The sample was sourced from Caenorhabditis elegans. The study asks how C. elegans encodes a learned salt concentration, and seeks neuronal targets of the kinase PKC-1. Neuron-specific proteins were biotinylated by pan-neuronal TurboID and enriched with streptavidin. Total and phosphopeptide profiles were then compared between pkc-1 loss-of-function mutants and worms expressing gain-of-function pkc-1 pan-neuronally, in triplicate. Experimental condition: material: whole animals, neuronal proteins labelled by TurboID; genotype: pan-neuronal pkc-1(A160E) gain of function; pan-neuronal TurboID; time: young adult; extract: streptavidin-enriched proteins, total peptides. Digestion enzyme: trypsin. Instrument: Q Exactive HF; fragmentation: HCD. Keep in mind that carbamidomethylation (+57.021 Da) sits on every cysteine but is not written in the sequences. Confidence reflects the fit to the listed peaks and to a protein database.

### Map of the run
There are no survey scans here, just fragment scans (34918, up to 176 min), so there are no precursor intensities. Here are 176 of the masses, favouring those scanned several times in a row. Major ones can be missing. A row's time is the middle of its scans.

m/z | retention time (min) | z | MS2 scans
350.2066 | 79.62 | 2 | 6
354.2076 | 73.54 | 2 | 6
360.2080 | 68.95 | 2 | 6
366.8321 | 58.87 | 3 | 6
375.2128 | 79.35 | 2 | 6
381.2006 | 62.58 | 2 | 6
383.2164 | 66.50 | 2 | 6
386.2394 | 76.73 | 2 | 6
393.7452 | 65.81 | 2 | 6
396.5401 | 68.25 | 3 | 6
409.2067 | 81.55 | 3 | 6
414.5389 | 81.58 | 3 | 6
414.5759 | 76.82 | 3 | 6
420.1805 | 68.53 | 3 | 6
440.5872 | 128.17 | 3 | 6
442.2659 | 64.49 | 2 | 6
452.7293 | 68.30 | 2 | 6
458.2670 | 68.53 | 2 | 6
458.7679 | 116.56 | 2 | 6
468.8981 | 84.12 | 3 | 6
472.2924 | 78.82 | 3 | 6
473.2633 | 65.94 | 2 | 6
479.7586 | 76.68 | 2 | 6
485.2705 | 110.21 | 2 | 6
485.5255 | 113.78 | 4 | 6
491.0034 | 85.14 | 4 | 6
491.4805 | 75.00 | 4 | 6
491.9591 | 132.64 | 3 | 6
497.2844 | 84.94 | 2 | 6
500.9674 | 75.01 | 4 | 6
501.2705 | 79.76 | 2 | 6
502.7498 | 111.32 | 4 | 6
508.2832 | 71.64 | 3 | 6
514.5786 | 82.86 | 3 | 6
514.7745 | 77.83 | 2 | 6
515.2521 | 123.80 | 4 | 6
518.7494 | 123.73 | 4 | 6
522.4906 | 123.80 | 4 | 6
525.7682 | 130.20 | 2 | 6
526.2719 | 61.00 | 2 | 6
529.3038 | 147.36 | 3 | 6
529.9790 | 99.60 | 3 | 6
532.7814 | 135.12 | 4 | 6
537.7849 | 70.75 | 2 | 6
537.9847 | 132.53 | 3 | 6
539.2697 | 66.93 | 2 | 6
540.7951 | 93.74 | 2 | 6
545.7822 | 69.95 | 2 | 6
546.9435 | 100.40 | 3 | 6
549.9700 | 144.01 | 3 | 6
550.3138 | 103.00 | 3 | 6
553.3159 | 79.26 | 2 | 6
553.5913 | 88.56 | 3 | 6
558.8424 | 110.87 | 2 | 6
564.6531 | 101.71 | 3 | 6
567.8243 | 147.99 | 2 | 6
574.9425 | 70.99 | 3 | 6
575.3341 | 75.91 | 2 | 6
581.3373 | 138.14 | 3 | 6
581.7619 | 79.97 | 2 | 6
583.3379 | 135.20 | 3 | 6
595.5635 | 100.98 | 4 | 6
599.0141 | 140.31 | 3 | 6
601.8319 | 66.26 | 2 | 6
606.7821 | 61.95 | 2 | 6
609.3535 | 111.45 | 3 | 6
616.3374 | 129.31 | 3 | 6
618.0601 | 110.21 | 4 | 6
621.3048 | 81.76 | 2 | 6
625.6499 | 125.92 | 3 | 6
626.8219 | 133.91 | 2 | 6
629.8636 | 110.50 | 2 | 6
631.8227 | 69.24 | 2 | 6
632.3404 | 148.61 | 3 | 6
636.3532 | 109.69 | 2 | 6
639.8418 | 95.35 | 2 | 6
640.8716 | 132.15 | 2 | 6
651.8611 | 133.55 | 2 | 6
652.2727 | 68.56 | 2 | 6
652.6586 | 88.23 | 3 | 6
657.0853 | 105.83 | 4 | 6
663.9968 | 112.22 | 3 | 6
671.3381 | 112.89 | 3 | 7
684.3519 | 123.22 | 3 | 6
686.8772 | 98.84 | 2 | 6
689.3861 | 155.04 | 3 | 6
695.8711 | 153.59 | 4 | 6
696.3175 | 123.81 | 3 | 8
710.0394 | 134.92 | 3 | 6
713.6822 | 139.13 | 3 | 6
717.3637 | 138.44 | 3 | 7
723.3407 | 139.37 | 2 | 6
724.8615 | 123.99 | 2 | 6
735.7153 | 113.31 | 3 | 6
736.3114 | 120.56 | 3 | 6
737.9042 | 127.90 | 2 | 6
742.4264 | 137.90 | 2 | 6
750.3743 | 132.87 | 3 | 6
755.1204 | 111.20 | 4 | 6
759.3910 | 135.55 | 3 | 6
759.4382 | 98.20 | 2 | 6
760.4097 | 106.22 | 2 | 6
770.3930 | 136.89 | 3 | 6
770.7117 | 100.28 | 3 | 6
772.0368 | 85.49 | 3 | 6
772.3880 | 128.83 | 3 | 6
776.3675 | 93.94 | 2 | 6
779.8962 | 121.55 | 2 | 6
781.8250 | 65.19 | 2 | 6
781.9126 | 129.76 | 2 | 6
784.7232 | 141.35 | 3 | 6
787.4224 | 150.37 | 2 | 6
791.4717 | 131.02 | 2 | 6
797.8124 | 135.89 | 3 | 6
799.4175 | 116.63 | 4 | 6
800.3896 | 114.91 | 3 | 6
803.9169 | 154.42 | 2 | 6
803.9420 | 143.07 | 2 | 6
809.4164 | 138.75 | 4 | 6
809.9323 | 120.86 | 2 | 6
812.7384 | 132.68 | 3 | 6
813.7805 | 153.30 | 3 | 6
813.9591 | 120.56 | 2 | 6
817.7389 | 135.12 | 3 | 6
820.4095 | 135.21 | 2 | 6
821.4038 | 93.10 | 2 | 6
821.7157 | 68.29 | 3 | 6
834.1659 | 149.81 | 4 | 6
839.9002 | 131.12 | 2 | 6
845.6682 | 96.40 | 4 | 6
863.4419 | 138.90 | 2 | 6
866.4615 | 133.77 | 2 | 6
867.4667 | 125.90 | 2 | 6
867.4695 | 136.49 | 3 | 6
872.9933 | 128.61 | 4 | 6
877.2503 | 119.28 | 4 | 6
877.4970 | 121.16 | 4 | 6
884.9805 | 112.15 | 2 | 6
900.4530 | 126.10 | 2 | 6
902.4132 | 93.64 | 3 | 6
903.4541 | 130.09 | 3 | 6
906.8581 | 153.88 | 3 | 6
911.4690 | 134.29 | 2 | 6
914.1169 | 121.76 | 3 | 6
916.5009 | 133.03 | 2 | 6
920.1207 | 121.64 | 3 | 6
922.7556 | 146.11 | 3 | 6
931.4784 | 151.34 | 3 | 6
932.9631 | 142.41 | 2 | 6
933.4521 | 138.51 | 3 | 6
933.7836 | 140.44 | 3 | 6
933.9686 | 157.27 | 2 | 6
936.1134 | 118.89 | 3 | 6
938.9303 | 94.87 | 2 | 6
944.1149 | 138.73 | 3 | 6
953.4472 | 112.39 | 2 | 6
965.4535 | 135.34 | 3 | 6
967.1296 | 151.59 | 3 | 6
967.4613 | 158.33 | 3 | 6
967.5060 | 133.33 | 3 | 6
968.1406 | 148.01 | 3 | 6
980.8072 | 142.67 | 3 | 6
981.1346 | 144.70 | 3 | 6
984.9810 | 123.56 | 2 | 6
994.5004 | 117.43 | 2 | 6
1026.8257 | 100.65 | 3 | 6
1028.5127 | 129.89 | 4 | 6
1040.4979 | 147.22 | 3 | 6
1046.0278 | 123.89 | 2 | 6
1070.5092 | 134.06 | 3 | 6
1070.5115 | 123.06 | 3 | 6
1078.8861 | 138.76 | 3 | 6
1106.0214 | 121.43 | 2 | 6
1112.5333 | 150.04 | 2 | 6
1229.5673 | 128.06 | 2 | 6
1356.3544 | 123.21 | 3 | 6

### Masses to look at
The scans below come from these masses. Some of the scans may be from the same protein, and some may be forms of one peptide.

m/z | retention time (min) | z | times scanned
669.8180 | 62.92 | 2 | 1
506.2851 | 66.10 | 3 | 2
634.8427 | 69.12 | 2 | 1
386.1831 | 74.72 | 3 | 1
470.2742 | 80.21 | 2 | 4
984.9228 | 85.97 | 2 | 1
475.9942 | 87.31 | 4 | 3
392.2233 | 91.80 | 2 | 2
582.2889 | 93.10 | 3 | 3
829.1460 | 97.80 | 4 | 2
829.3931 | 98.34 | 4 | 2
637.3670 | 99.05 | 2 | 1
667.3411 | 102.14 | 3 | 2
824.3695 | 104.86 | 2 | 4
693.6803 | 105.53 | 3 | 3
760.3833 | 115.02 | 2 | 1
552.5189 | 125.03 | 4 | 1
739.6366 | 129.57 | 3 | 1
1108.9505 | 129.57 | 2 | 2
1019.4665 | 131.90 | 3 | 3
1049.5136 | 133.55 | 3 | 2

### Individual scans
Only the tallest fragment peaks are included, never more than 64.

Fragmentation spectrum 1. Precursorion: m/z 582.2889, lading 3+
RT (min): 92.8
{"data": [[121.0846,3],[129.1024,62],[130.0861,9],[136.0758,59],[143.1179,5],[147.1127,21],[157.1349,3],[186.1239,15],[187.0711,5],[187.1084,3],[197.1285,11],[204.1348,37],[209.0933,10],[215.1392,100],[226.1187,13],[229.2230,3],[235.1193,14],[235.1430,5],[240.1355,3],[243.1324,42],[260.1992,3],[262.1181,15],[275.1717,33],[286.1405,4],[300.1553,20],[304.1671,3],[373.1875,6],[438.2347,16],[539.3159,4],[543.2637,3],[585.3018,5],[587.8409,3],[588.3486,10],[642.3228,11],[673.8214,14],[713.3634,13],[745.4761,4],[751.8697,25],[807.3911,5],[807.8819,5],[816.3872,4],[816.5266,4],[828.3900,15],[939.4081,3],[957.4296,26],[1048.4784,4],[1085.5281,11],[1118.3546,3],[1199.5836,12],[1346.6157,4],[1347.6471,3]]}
Fragment matches:
147.1127: y1 +K
204.1348: y2 +G
275.1717: y3 +A
438.2347: y4 +Y
585.3018: y5 +F
642.3228: y6 +G
713.3634: y7 +A
828.3900: y8 +D
957.4296: y9 +E
1085.5281: y10 +K
543.2637: y10++
1199.5836: y11 +N
673.8214: y12++ +F
751.8697: y14++ +GV
816.3872: y15++ +E
243.1324: b2 +LE
300.1553: b3 +G
129.1024: y1-H2O
130.0861: y1-NH3
186.1239: y2-H2O
187.1084: y2-NH3
939.4081: y9-H2O
807.3911: y15-H2O++
807.8819: y15-NH3++
215.1392: a2
187.0711: EG internal
262.1181: FN internal
286.1405: EGV internal
304.1671: GVF internal
136.0758: Y immonium
Top hit: LEGVFNKEDAGFYAGK
Conf.: 99%
Source protein: Large ribosomal subunit protein eL33 (rpl-35A, P49180)

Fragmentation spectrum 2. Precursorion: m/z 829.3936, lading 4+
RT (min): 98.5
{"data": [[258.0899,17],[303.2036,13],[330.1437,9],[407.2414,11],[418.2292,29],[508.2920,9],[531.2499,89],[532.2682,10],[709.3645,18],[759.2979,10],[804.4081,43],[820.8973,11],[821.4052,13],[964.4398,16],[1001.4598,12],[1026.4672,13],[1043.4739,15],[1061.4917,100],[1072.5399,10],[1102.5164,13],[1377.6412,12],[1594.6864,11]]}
Fragment matches:
303.2036: y3 +GVK
418.2292: y4 +N(deam)
804.4081: y8
964.4398: y9 +C
1061.4917: y10 +P
531.2499: y10++
407.2414: b4
508.2920: b5 +T
709.3645: b8 +GGS
1001.4598: b10 +YE
1102.5164: b11 +T
1377.6412: b13 +QF
1594.6864: b15 +GC
1043.4739: y10-H2O
1026.4672: b19-H2O++
258.0899: PC internal
Top hit: HGLVTGGSYETQFGCKPYSIAPCGETVN(deam)GVK
Conf.: 90%
Source protein: Cathepsin B-like cysteine proteinase 5 (cpr-5, P43509)

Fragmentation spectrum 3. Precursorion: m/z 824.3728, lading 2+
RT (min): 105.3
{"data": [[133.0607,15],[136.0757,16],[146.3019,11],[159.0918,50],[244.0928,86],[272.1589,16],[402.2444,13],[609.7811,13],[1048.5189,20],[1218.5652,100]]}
Fragment matches:
402.2444: y3 +NIR
1218.5652: y10
609.7811: y10++
244.0928: b2 +DQ
159.0918: W immonium
Top hit: DQWPNCMSINNIR
Conf.: 90%
Source protein: Cathepsin B-like cysteine proteinase 5 (cpr-5, P43509)

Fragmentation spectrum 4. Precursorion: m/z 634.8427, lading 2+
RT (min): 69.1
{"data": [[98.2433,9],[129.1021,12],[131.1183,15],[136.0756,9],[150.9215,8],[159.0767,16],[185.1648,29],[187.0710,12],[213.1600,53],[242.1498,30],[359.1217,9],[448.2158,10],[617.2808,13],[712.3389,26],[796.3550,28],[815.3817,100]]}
Fragment matches:
617.2808: y5
815.3817: y7 +PT
213.1600: b2 +VI
185.1648: a2
242.1498: IQ internal
Top hit: VIIQPTPNCAR
Conf.: 90%
Source protein: Calcium-dependent secretion activator (unc-31, Q23658)

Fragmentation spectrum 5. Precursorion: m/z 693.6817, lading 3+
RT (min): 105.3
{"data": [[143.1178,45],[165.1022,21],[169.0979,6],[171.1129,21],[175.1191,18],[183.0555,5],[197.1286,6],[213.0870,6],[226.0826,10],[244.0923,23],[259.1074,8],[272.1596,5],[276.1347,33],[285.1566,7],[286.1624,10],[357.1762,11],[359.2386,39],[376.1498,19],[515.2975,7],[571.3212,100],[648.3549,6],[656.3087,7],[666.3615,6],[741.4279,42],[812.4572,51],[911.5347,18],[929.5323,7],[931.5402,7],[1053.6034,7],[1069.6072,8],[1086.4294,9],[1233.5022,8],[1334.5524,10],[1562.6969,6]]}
Fragment matches:
175.1191: y1 +R
359.2386: y3 +LA
571.3212: y5 +PD
286.1624: y5++
741.4279: y7 +GI
812.4572: y8 +A
911.5347: y9 +V
1069.6072: y11 +SA
171.1129: b2 +GL
285.1566: b3 +N
143.1178: a2
213.0870: PD internal
226.0826: NE-H2O internal
244.0923: NE internal
357.1762: LNE internal
Top hit: GLNECGIEHSAVAGIPDLAR
Conf.: 90%
Source protein: Cathepsin B-like cysteine proteinase 5 (cpr-5, P43509)

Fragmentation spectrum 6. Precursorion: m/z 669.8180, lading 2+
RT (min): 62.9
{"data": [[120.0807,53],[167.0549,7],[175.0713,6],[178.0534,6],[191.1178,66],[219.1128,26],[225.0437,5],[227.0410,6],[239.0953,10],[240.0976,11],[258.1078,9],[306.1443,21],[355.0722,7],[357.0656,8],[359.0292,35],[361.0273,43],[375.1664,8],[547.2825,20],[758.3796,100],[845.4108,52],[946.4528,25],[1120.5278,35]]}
Fragment matches:
547.2825: y5
758.3796: y7 +PN
845.4108: y8 +S
946.4528: y9 +T
1120.5278: y11 +SS
219.1128: b2 +AF
306.1443: b3 +S
375.1664: b4-H2O
191.1178: a2
175.0713: SS internal
120.0807: F immonium
Top hit: AFSSTSPNPTSSR
Conf.: 99%
Source protein: Geranylgeranyl transferase type-2 subunit alpha (CELE_M57.2, Q9TYY0)

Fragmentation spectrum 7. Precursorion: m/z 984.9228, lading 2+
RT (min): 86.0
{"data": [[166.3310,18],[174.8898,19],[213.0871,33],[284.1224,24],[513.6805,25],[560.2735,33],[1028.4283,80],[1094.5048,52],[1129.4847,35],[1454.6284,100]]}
Fragment matches:
1028.4283: y8
1129.4847: y9 +T
1454.6284: y12 +PLD
213.0871: PD internal
284.1224: PDA internal
Top hit: GSSPDAPLDTPTCCTFSR
Conf.: 60%
Source protein: Nuclear pore complex protein Nup85 (npp-2, Q22078), if the peptide is right

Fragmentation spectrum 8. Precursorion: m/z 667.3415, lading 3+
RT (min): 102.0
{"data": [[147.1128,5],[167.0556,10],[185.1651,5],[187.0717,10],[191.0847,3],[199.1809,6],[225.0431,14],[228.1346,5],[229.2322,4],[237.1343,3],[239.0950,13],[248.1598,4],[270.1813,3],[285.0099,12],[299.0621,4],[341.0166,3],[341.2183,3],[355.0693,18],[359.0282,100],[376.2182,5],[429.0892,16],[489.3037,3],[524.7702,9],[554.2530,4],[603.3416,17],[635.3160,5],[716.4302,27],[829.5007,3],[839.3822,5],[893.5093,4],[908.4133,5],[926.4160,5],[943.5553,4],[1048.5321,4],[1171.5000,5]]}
Fragment matches:
147.1128: y1 +K
248.1598: y2 +T
376.2182: y3 +Q
489.3037: y4 +L
603.3416: y5 +N
716.4302: y6 +I
829.5007: y7 +L
943.5553: y8 +N
554.2530: b5
839.3822: b8 +VGE
926.4160: b9 +S
1171.5000: b11 +MN
635.3160: b6-H2O
908.4133: b9-H2O
341.2183: NLI internal
Top hit: SIHESVGESMNLINLQTK
Conf.: 99%
Source protein: FHA domain-containing protein (edc-4, A0A8S4QCB9)

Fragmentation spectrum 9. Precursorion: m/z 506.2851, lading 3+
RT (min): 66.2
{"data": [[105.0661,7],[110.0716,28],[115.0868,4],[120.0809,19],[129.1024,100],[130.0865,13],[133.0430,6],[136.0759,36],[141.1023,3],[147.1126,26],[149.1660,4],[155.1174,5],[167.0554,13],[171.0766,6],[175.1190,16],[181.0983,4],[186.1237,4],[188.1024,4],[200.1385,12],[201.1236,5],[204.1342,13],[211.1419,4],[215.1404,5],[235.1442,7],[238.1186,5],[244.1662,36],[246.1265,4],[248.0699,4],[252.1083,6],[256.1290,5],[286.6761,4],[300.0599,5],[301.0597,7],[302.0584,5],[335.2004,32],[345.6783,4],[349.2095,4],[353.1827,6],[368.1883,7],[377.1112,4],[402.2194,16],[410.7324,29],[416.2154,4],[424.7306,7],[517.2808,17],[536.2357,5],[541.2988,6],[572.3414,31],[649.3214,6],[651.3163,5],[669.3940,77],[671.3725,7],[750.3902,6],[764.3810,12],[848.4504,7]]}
Fragment matches:
147.1126: y1 +K
204.1342: y2 +G
572.3414: y6
286.6761: y6++
669.3940: y7 +P
335.2004: y7++
200.1385: b2 +AK
368.1883: b6++
848.4504: b7 +I
424.7306: b7++
129.1024: y1-H2O
130.0865: y1-NH3
186.1237: y2-H2O
416.2154: b7-NH3++
238.1186: PSA-H2O internal
256.1290: PSA internal
353.1827: PPSA internal
536.2357: FHHN internal
110.0716: H immonium
120.0809: F immonium
Top hit: AKFHHNIPPSALGK
Conf.: 90%
Source protein: Large ribosomal subunit protein eL33 (rpl-35A, P49180)

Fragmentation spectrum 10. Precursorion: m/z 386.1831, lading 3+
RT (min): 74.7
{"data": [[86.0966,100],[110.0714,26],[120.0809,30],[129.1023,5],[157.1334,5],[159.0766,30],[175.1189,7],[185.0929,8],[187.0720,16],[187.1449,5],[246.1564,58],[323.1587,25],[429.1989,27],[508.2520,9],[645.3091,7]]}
Fragment matches:
175.1189: y1 +R
246.1564: y2 +A
508.2520: y4 +FD
645.3091: y5 +H
323.1587: y5++
429.1989: y7++ +PD
187.0720: b2 +DA
159.0766: a2
86.0966: L/I immonium
110.0714: H immonium
120.0809: F immonium
Top hit: DAIPDHFDAR
Conf.: 99%
Source protein: Cathepsin B-like cysteine proteinase 5 (cpr-5, P43509)

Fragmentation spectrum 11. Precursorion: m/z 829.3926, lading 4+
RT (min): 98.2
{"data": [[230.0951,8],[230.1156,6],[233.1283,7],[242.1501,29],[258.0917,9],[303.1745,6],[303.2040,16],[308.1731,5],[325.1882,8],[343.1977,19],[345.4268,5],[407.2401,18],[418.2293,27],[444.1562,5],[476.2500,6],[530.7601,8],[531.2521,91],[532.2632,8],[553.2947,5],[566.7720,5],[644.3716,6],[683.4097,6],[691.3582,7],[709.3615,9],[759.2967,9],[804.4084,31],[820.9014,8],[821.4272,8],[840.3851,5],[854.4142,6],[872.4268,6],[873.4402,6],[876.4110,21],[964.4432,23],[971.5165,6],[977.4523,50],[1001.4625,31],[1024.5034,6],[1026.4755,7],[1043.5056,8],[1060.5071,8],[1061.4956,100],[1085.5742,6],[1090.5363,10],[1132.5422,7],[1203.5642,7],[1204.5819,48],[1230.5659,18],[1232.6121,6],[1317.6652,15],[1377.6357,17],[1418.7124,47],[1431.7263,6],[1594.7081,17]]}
Same precursor as scan 2 and at about the same time. The peaks in common include that scan's b13, b15, y3, y4, y8, y9, y10 and y10++.
Fragment matches:
303.2040: y3 +GVK
418.2293: y4 +N(deam)
804.4084: y8
964.4432: y9 +C
1061.4956: y10 +P
531.2521: y10++
1132.5422: y11 +A
566.7720: y11++
308.1731: b3 +HGL
407.2401: b4 +V
709.3615: b8
872.4268: b9 +Y
1001.4625: b10 +E
1230.5659: b12 +TQ
1377.6357: b13 +F
1594.7081: b15 +GC
691.3582: b8-H2O
854.4142: b9-H2O
1026.4755: b19-H2O++
230.0951: PC-CO internal
230.1156: TQ internal
258.0917: PC internal
444.1562: PCGE internal
476.2500: KPYS internal
Top hit: HGLVTGGSYETQFGCKPYSIAPCGETVN(deam)GVK
Conf.: 90%
Source protein: Cathepsin B-like cysteine proteinase 5 (cpr-5, P43509)

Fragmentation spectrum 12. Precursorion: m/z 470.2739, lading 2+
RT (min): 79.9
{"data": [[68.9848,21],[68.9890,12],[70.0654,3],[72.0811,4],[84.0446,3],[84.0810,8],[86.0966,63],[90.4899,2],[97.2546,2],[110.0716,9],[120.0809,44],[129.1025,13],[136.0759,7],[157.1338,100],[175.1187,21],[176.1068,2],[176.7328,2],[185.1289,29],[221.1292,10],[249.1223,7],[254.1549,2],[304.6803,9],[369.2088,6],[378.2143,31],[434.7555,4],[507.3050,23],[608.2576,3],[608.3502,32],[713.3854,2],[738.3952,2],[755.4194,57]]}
Fragment matches:
175.1187: y1 +R
507.3050: y4 +GFK
254.1549: y4++
608.3502: y5 +T
304.6803: y5++
755.4194: y6 +F
378.2143: y6++
434.7555: y7++ +I
185.1289: b2 +AI
738.3952: y6-NH3
369.2088: y6-H2O++
157.1338: a2
221.1292: FT-CO internal
249.1223: FT internal
84.0810: K-NH3 immonium
86.0966: L/I immonium
120.0809: F immonium
Top hit: AIFTGFKR
Conf.: 99%
Source protein: Large ribosomal subunit protein eL33 (rpl-35A, P49180)

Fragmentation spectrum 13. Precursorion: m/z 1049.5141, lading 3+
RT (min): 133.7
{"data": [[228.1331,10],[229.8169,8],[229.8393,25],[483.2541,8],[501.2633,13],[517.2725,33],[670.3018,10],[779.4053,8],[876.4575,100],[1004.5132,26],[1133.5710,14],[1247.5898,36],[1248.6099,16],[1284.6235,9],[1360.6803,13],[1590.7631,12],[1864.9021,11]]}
Fragment matches:
517.2725: y4
779.4053: y6 +YV
876.4575: y7 +P
1004.5132: y8 +Q
1133.5710: y9 +E
1247.5898: y10 +N
1360.6803: y11 +L
1590.7631: y13 +TE
501.2633: b5
483.2541: b5-H2O
228.1331: NI internal
670.3018: PTDLEN internal
Top hit: VVTSNPTDLENISWTELNEQPYVNLDR
Conf.: 90%
Source protein: Geranylgeranyl transferase type-2 subunit alpha (CELE_M57.2, Q9TYY0)

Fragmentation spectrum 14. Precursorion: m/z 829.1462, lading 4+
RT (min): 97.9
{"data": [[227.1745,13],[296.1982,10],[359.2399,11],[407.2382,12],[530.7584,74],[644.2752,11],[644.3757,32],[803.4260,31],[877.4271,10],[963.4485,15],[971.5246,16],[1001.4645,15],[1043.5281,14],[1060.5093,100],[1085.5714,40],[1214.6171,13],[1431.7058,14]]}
Against scan 11, this peptide measures about 0.99 Da lighter. The peaks in common include scan 11's b4 and b10. Moved by the same mass, divided by the ion's charge: scan 11's y8 to 803.4260, y9 to 963.4485, y10 to 1060.5093, y10++ to 530.7584.
Fragment matches:
803.4260: y8
963.4485: y9 +C
1060.5093: y10 +P
530.7584: y10++
407.2382: b4
1001.4645: b10
Top hit: HGLVTGGSYETQFGCKPYSIAPCGETVNGVK
Conf.: 60%
Source protein: Cathepsin B-like cysteine proteinase 5 (cpr-5, P43509), if the peptide is right

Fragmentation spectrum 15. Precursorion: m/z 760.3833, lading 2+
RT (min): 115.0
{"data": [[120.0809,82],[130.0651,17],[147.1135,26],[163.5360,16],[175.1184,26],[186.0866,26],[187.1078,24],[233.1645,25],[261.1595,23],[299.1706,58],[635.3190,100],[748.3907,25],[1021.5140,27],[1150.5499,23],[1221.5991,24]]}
Fragment matches:
175.1184: y1 +R
635.3190: y5
748.3907: y6 +L
1021.5140: y8 +CI
1150.5499: y9 +E
1221.5991: y10 +A
186.0866: b2 +NA
299.1706: b3 +L
120.0809: F immonium
Top hit: NALAECILPSFER
Conf.: 99%
Source protein: FHA domain-containing protein (edc-4, A0A8S4QCB9)

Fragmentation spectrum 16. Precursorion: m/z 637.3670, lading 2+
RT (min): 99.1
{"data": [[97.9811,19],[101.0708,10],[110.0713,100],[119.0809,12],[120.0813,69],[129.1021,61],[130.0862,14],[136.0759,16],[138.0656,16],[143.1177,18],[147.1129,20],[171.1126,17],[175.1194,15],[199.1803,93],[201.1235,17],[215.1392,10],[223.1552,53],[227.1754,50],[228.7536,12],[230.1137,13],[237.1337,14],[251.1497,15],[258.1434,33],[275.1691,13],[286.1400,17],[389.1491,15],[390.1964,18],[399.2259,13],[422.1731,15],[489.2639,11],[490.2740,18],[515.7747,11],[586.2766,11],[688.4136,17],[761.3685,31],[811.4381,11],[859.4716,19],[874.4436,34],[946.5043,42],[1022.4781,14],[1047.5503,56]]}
Fragment matches:
175.1194: y1 +R
688.4136: y6
859.4716: y8 +NG
946.5043: y9 +S
1047.5503: y10 +T
227.1754: b2 +IL
515.7747: y10-NH3++
199.1803: a2
120.0813: F immonium
Top hit: ILTSNGPIVGFR
Conf.: 90%
Source protein: FHA domain-containing protein (edc-4, A0A8S4QCB9)

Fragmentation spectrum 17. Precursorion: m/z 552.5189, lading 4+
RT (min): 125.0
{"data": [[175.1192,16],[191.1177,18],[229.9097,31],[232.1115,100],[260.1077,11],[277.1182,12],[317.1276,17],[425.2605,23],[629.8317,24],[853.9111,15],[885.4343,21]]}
Fragment matches:
175.1192: y1 +R
425.2605: y3 +LH
629.8317: y10++
853.9111: y14++
260.1077: b2 +CV
317.1276: b3 +G
232.1115: a2
277.1182: FE internal
Top hit: CVGAIGDFEPHELDELLHR
Conf.: 90%
Source protein: CaDmium Responsive (cdr-6, G5EET3)

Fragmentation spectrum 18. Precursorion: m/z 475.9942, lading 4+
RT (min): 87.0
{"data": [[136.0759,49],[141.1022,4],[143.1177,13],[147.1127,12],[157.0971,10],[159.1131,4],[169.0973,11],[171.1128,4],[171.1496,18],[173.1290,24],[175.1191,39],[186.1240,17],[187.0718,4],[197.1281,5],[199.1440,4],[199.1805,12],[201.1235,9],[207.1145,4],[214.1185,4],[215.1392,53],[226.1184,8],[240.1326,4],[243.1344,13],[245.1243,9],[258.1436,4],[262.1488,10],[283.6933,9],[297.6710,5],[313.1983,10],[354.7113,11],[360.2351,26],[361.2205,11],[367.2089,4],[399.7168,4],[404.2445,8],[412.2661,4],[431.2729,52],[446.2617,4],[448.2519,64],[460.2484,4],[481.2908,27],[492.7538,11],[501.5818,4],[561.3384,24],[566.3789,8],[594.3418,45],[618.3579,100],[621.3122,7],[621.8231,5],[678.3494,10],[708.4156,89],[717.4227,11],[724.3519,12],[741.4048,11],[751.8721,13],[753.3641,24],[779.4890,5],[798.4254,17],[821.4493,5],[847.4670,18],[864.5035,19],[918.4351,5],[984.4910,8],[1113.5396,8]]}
Compared with scan 1, the neutral mass is about 156.10 Da heavier. The peaks in common include scan 1's b2. Moved by the same mass: that scan's y2 to 360.2351 (y3 here), y3 to 431.2729 (y4 here), y4 to 594.3418 (y5 here), y5 to 741.4048 (y6 here), y6 to 798.4254 (y7 here).
Fragment matches:
175.1191: y1 +R
360.2351: y3 +GK
431.2729: y4 +A
594.3418: y5 +Y
297.6710: y5++
741.4048: y6 +F
798.4254: y7 +G
399.7168: y7++
984.4910: y9 +DA
492.7538: y9++
1113.5396: y10 +E
621.3122: y11++ +K
751.8721: y13++ +FN
501.5818: y13+++
243.1344: b2 +LE
215.1392: a2
136.0759: Y immonium
Top hit: LEGVFNKEDAGFYAGKR
Conf.: 99%
Source protein: Large ribosomal subunit protein eL33 (rpl-35A, P49180)
Probably mixed in: GVRPAINVGLSVSR/3 at m/z 475.62, with b2 157.0971, y2 262.1488, b3 313.1983, y3 361.2205, y4 448.2519, b5 481.2908, y5 561.3384, y6 618.3579, b7 708.4156, y7 717.4227, b9 864.5035

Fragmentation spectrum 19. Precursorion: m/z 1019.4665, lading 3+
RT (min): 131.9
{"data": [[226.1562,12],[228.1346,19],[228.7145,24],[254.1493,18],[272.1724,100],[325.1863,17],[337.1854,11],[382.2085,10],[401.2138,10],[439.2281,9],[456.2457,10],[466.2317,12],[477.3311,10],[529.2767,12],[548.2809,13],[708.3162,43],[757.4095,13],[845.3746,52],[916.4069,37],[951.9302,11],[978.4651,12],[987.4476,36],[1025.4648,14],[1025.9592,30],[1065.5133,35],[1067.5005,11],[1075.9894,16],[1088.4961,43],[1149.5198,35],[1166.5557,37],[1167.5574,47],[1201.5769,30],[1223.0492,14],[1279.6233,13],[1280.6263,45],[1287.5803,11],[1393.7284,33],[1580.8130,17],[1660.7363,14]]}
Fragment matches:
272.1724: y2 +PR
401.2138: y3 +E
548.2809: y4 +F
708.3162: y5 +C
845.3746: y6 +H
916.4069: y7 +A
987.4476: y8 +A
1088.4961: y9 +T
1201.5769: y10 +L
951.9302: y16++
1025.4648: y17++ +F
1075.9894: y18++ +T
1149.5198: y19++ +F
1223.0492: y20++ +F
466.2317: b5-H2O
228.1346: VQ internal
254.1493: GPV internal
325.1863: PVQ internal
382.2085: GPVQ internal
1025.9592: y17++ iso1
Top hit: TEGPVQFFTFNEENNTLTAAHCFEPR
Conf.: 99%
Source protein: FHA domain-containing protein (edc-4, A0A8S4QCB9)

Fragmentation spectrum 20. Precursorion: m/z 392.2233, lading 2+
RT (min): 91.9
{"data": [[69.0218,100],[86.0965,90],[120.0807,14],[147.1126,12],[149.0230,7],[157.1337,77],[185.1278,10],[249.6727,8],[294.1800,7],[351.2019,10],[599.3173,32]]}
Relative to scan 12, this peptide measures about 156.10 Da lighter. The peaks in common include that scan's b2. Moved by the same mass: that scan's y4 to 351.2019 (y3 here), y6 to 599.3173 (y5 here).
Fragment matches:
147.1126: y1 +K
294.1800: y2 +F
351.2019: y3 +G
599.3173: y5 +FT
185.1278: b2 +AI
157.1337: a2
86.0965: L/I immonium
120.0807: F immonium
Top hit: AIFTGFK
Conf.: 98%
Source protein: Large ribosomal subunit protein eL33 (rpl-35A, P49180)

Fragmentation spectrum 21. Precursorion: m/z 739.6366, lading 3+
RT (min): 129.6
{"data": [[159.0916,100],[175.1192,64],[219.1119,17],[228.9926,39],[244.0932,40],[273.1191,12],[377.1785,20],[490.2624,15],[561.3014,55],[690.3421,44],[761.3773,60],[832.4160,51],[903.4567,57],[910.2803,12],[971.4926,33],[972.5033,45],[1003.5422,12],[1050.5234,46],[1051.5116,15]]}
Fragment matches:
175.1192: y1 +R
377.1785: y3 +SD
490.2624: y4 +I
561.3014: y5 +A
690.3421: y6 +E
761.3773: y7 +A
832.4160: y8 +A
903.4567: y9 +A
1050.5234: y10 +F
244.0932: b2 +DQ
273.1191: y2-NH3
219.1119: AF internal
159.0916: W immonium
Top hit: DQSDCGSCWAFAAAEAISDR
Conf.: 99%
Source protein: Cathepsin B-like cysteine proteinase 5 (cpr-5, P43509)

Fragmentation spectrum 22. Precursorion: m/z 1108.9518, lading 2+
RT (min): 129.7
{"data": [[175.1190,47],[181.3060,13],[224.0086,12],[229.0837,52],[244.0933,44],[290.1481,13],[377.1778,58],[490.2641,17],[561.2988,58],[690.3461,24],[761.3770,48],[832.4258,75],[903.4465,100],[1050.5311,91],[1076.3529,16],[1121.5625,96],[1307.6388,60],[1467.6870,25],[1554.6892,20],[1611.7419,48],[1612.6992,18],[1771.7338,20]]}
The same neutral mass as scan 21, at another charge and at about the same time. Recurring here: that scan's y3, y4, y5, y6, y7, y8, y9 and y10.
Fragment matches:
175.1190: y1 +R
290.1481: y2 +D
377.1778: y3 +S
490.2641: y4 +I
561.2988: y5 +A
690.3461: y6 +E
761.3770: y7 +A
832.4258: y8 +A
903.4465: y9 +A
1050.5311: y10 +F
1121.5625: y11 +A
1307.6388: y12 +W
1467.6870: y13 +C
1554.6892: y14 +S
1611.7419: y15 +G
1771.7338: y16 +C
244.0933: b2 +DQ
Top hit: DQSDCGSCWAFAAAEAISDR
Conf.: 99%
Source protein: Cathepsin B-like cysteine proteinase 5 (cpr-5, P43509)

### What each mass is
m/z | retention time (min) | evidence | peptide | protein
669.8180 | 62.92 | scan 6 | AFSSTSPNPTSSR | Geranylgeranyl transferase type-2 subunit alpha (Q9TYY0)
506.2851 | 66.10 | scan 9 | AKFHHNIPPSALGK | rpl-35A
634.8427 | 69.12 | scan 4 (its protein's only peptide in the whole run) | VIIQPTPNCAR | unc-31 (rests on one peptide)
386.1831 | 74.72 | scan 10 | DAIPDHFDAR | cpr-5
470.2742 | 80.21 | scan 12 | AIFTGFKR | rpl-35A
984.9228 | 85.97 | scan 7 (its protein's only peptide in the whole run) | GSSPDAPLDTPTCCTFSR (uncertain) | npp-2, if the peptide is right (rests on one peptide)
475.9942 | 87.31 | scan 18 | LEGVFNKEDAGFYAGKR | rpl-35A
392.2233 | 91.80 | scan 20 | AIFTGFK | rpl-35A
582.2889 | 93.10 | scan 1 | LEGVFNKEDAGFYAGK | rpl-35A
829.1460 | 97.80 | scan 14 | HGLVTGGSYETQFGCKPYSIAPCGETVNGVK (uncertain) | cpr-5, if the peptide is right
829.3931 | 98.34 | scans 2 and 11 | HGLVTGGSYETQFGCKPYSIAPCGETVN(deam)GVK | cpr-5
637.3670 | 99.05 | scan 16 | ILTSNGPIVGFR | edc-4
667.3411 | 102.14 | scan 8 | SIHESVGESMNLINLQTK | edc-4
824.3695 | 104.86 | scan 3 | DQWPNCMSINNIR | cpr-5
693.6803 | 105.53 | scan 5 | GLNECGIEHSAVAGIPDLAR | cpr-5
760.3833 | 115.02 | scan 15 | NALAECILPSFER | edc-4
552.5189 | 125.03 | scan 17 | CVGAIGDFEPHELDELLHR | cdr-6
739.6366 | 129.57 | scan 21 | DQSDCGSCWAFAAAEAISDR | cpr-5
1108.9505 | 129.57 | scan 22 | DQSDCGSCWAFAAAEAISDR | cpr-5
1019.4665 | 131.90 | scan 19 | TEGPVQFFTFNEENNTLTAAHCFEPR | edc-4
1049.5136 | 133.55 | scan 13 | VVTSNPTDLENISWTELNEQPYVNLDR | Geranylgeranyl transferase type-2 subunit alpha (Q9TYY0)

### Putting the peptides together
- Scans 1, 9, 12, 18 and 20: 5 peptides of Large ribosomal subunit protein eL33 (rpl-35A, P49180). These scans cover residues 22-29, 43-59 and 100-113 of its 124 residues.
- Scans 2, 3, 5, 10, 11, 21 and 22: 5 peptides of Cathepsin B-like cysteine proteinase 5 (cpr-5, P43509). These scans cover residues 80-122, 169-199 and 323-342 of its 344 residues. Scan 14 may belong here too.
- Scans 6 and 13: 2 peptides of Geranylgeranyl transferase type-2 subunit alpha (CELE_M57.2, Q9TYY0). These scans cover residues 307-319 and 331-357 of its 580 residues.
- Scans 8, 15, 16 and 19: 4 peptides of FHA domain-containing protein (edc-4, A0A8S4QCB9). These scans cover residues 74-103, 259-284 and 627-639 of its 845 residues.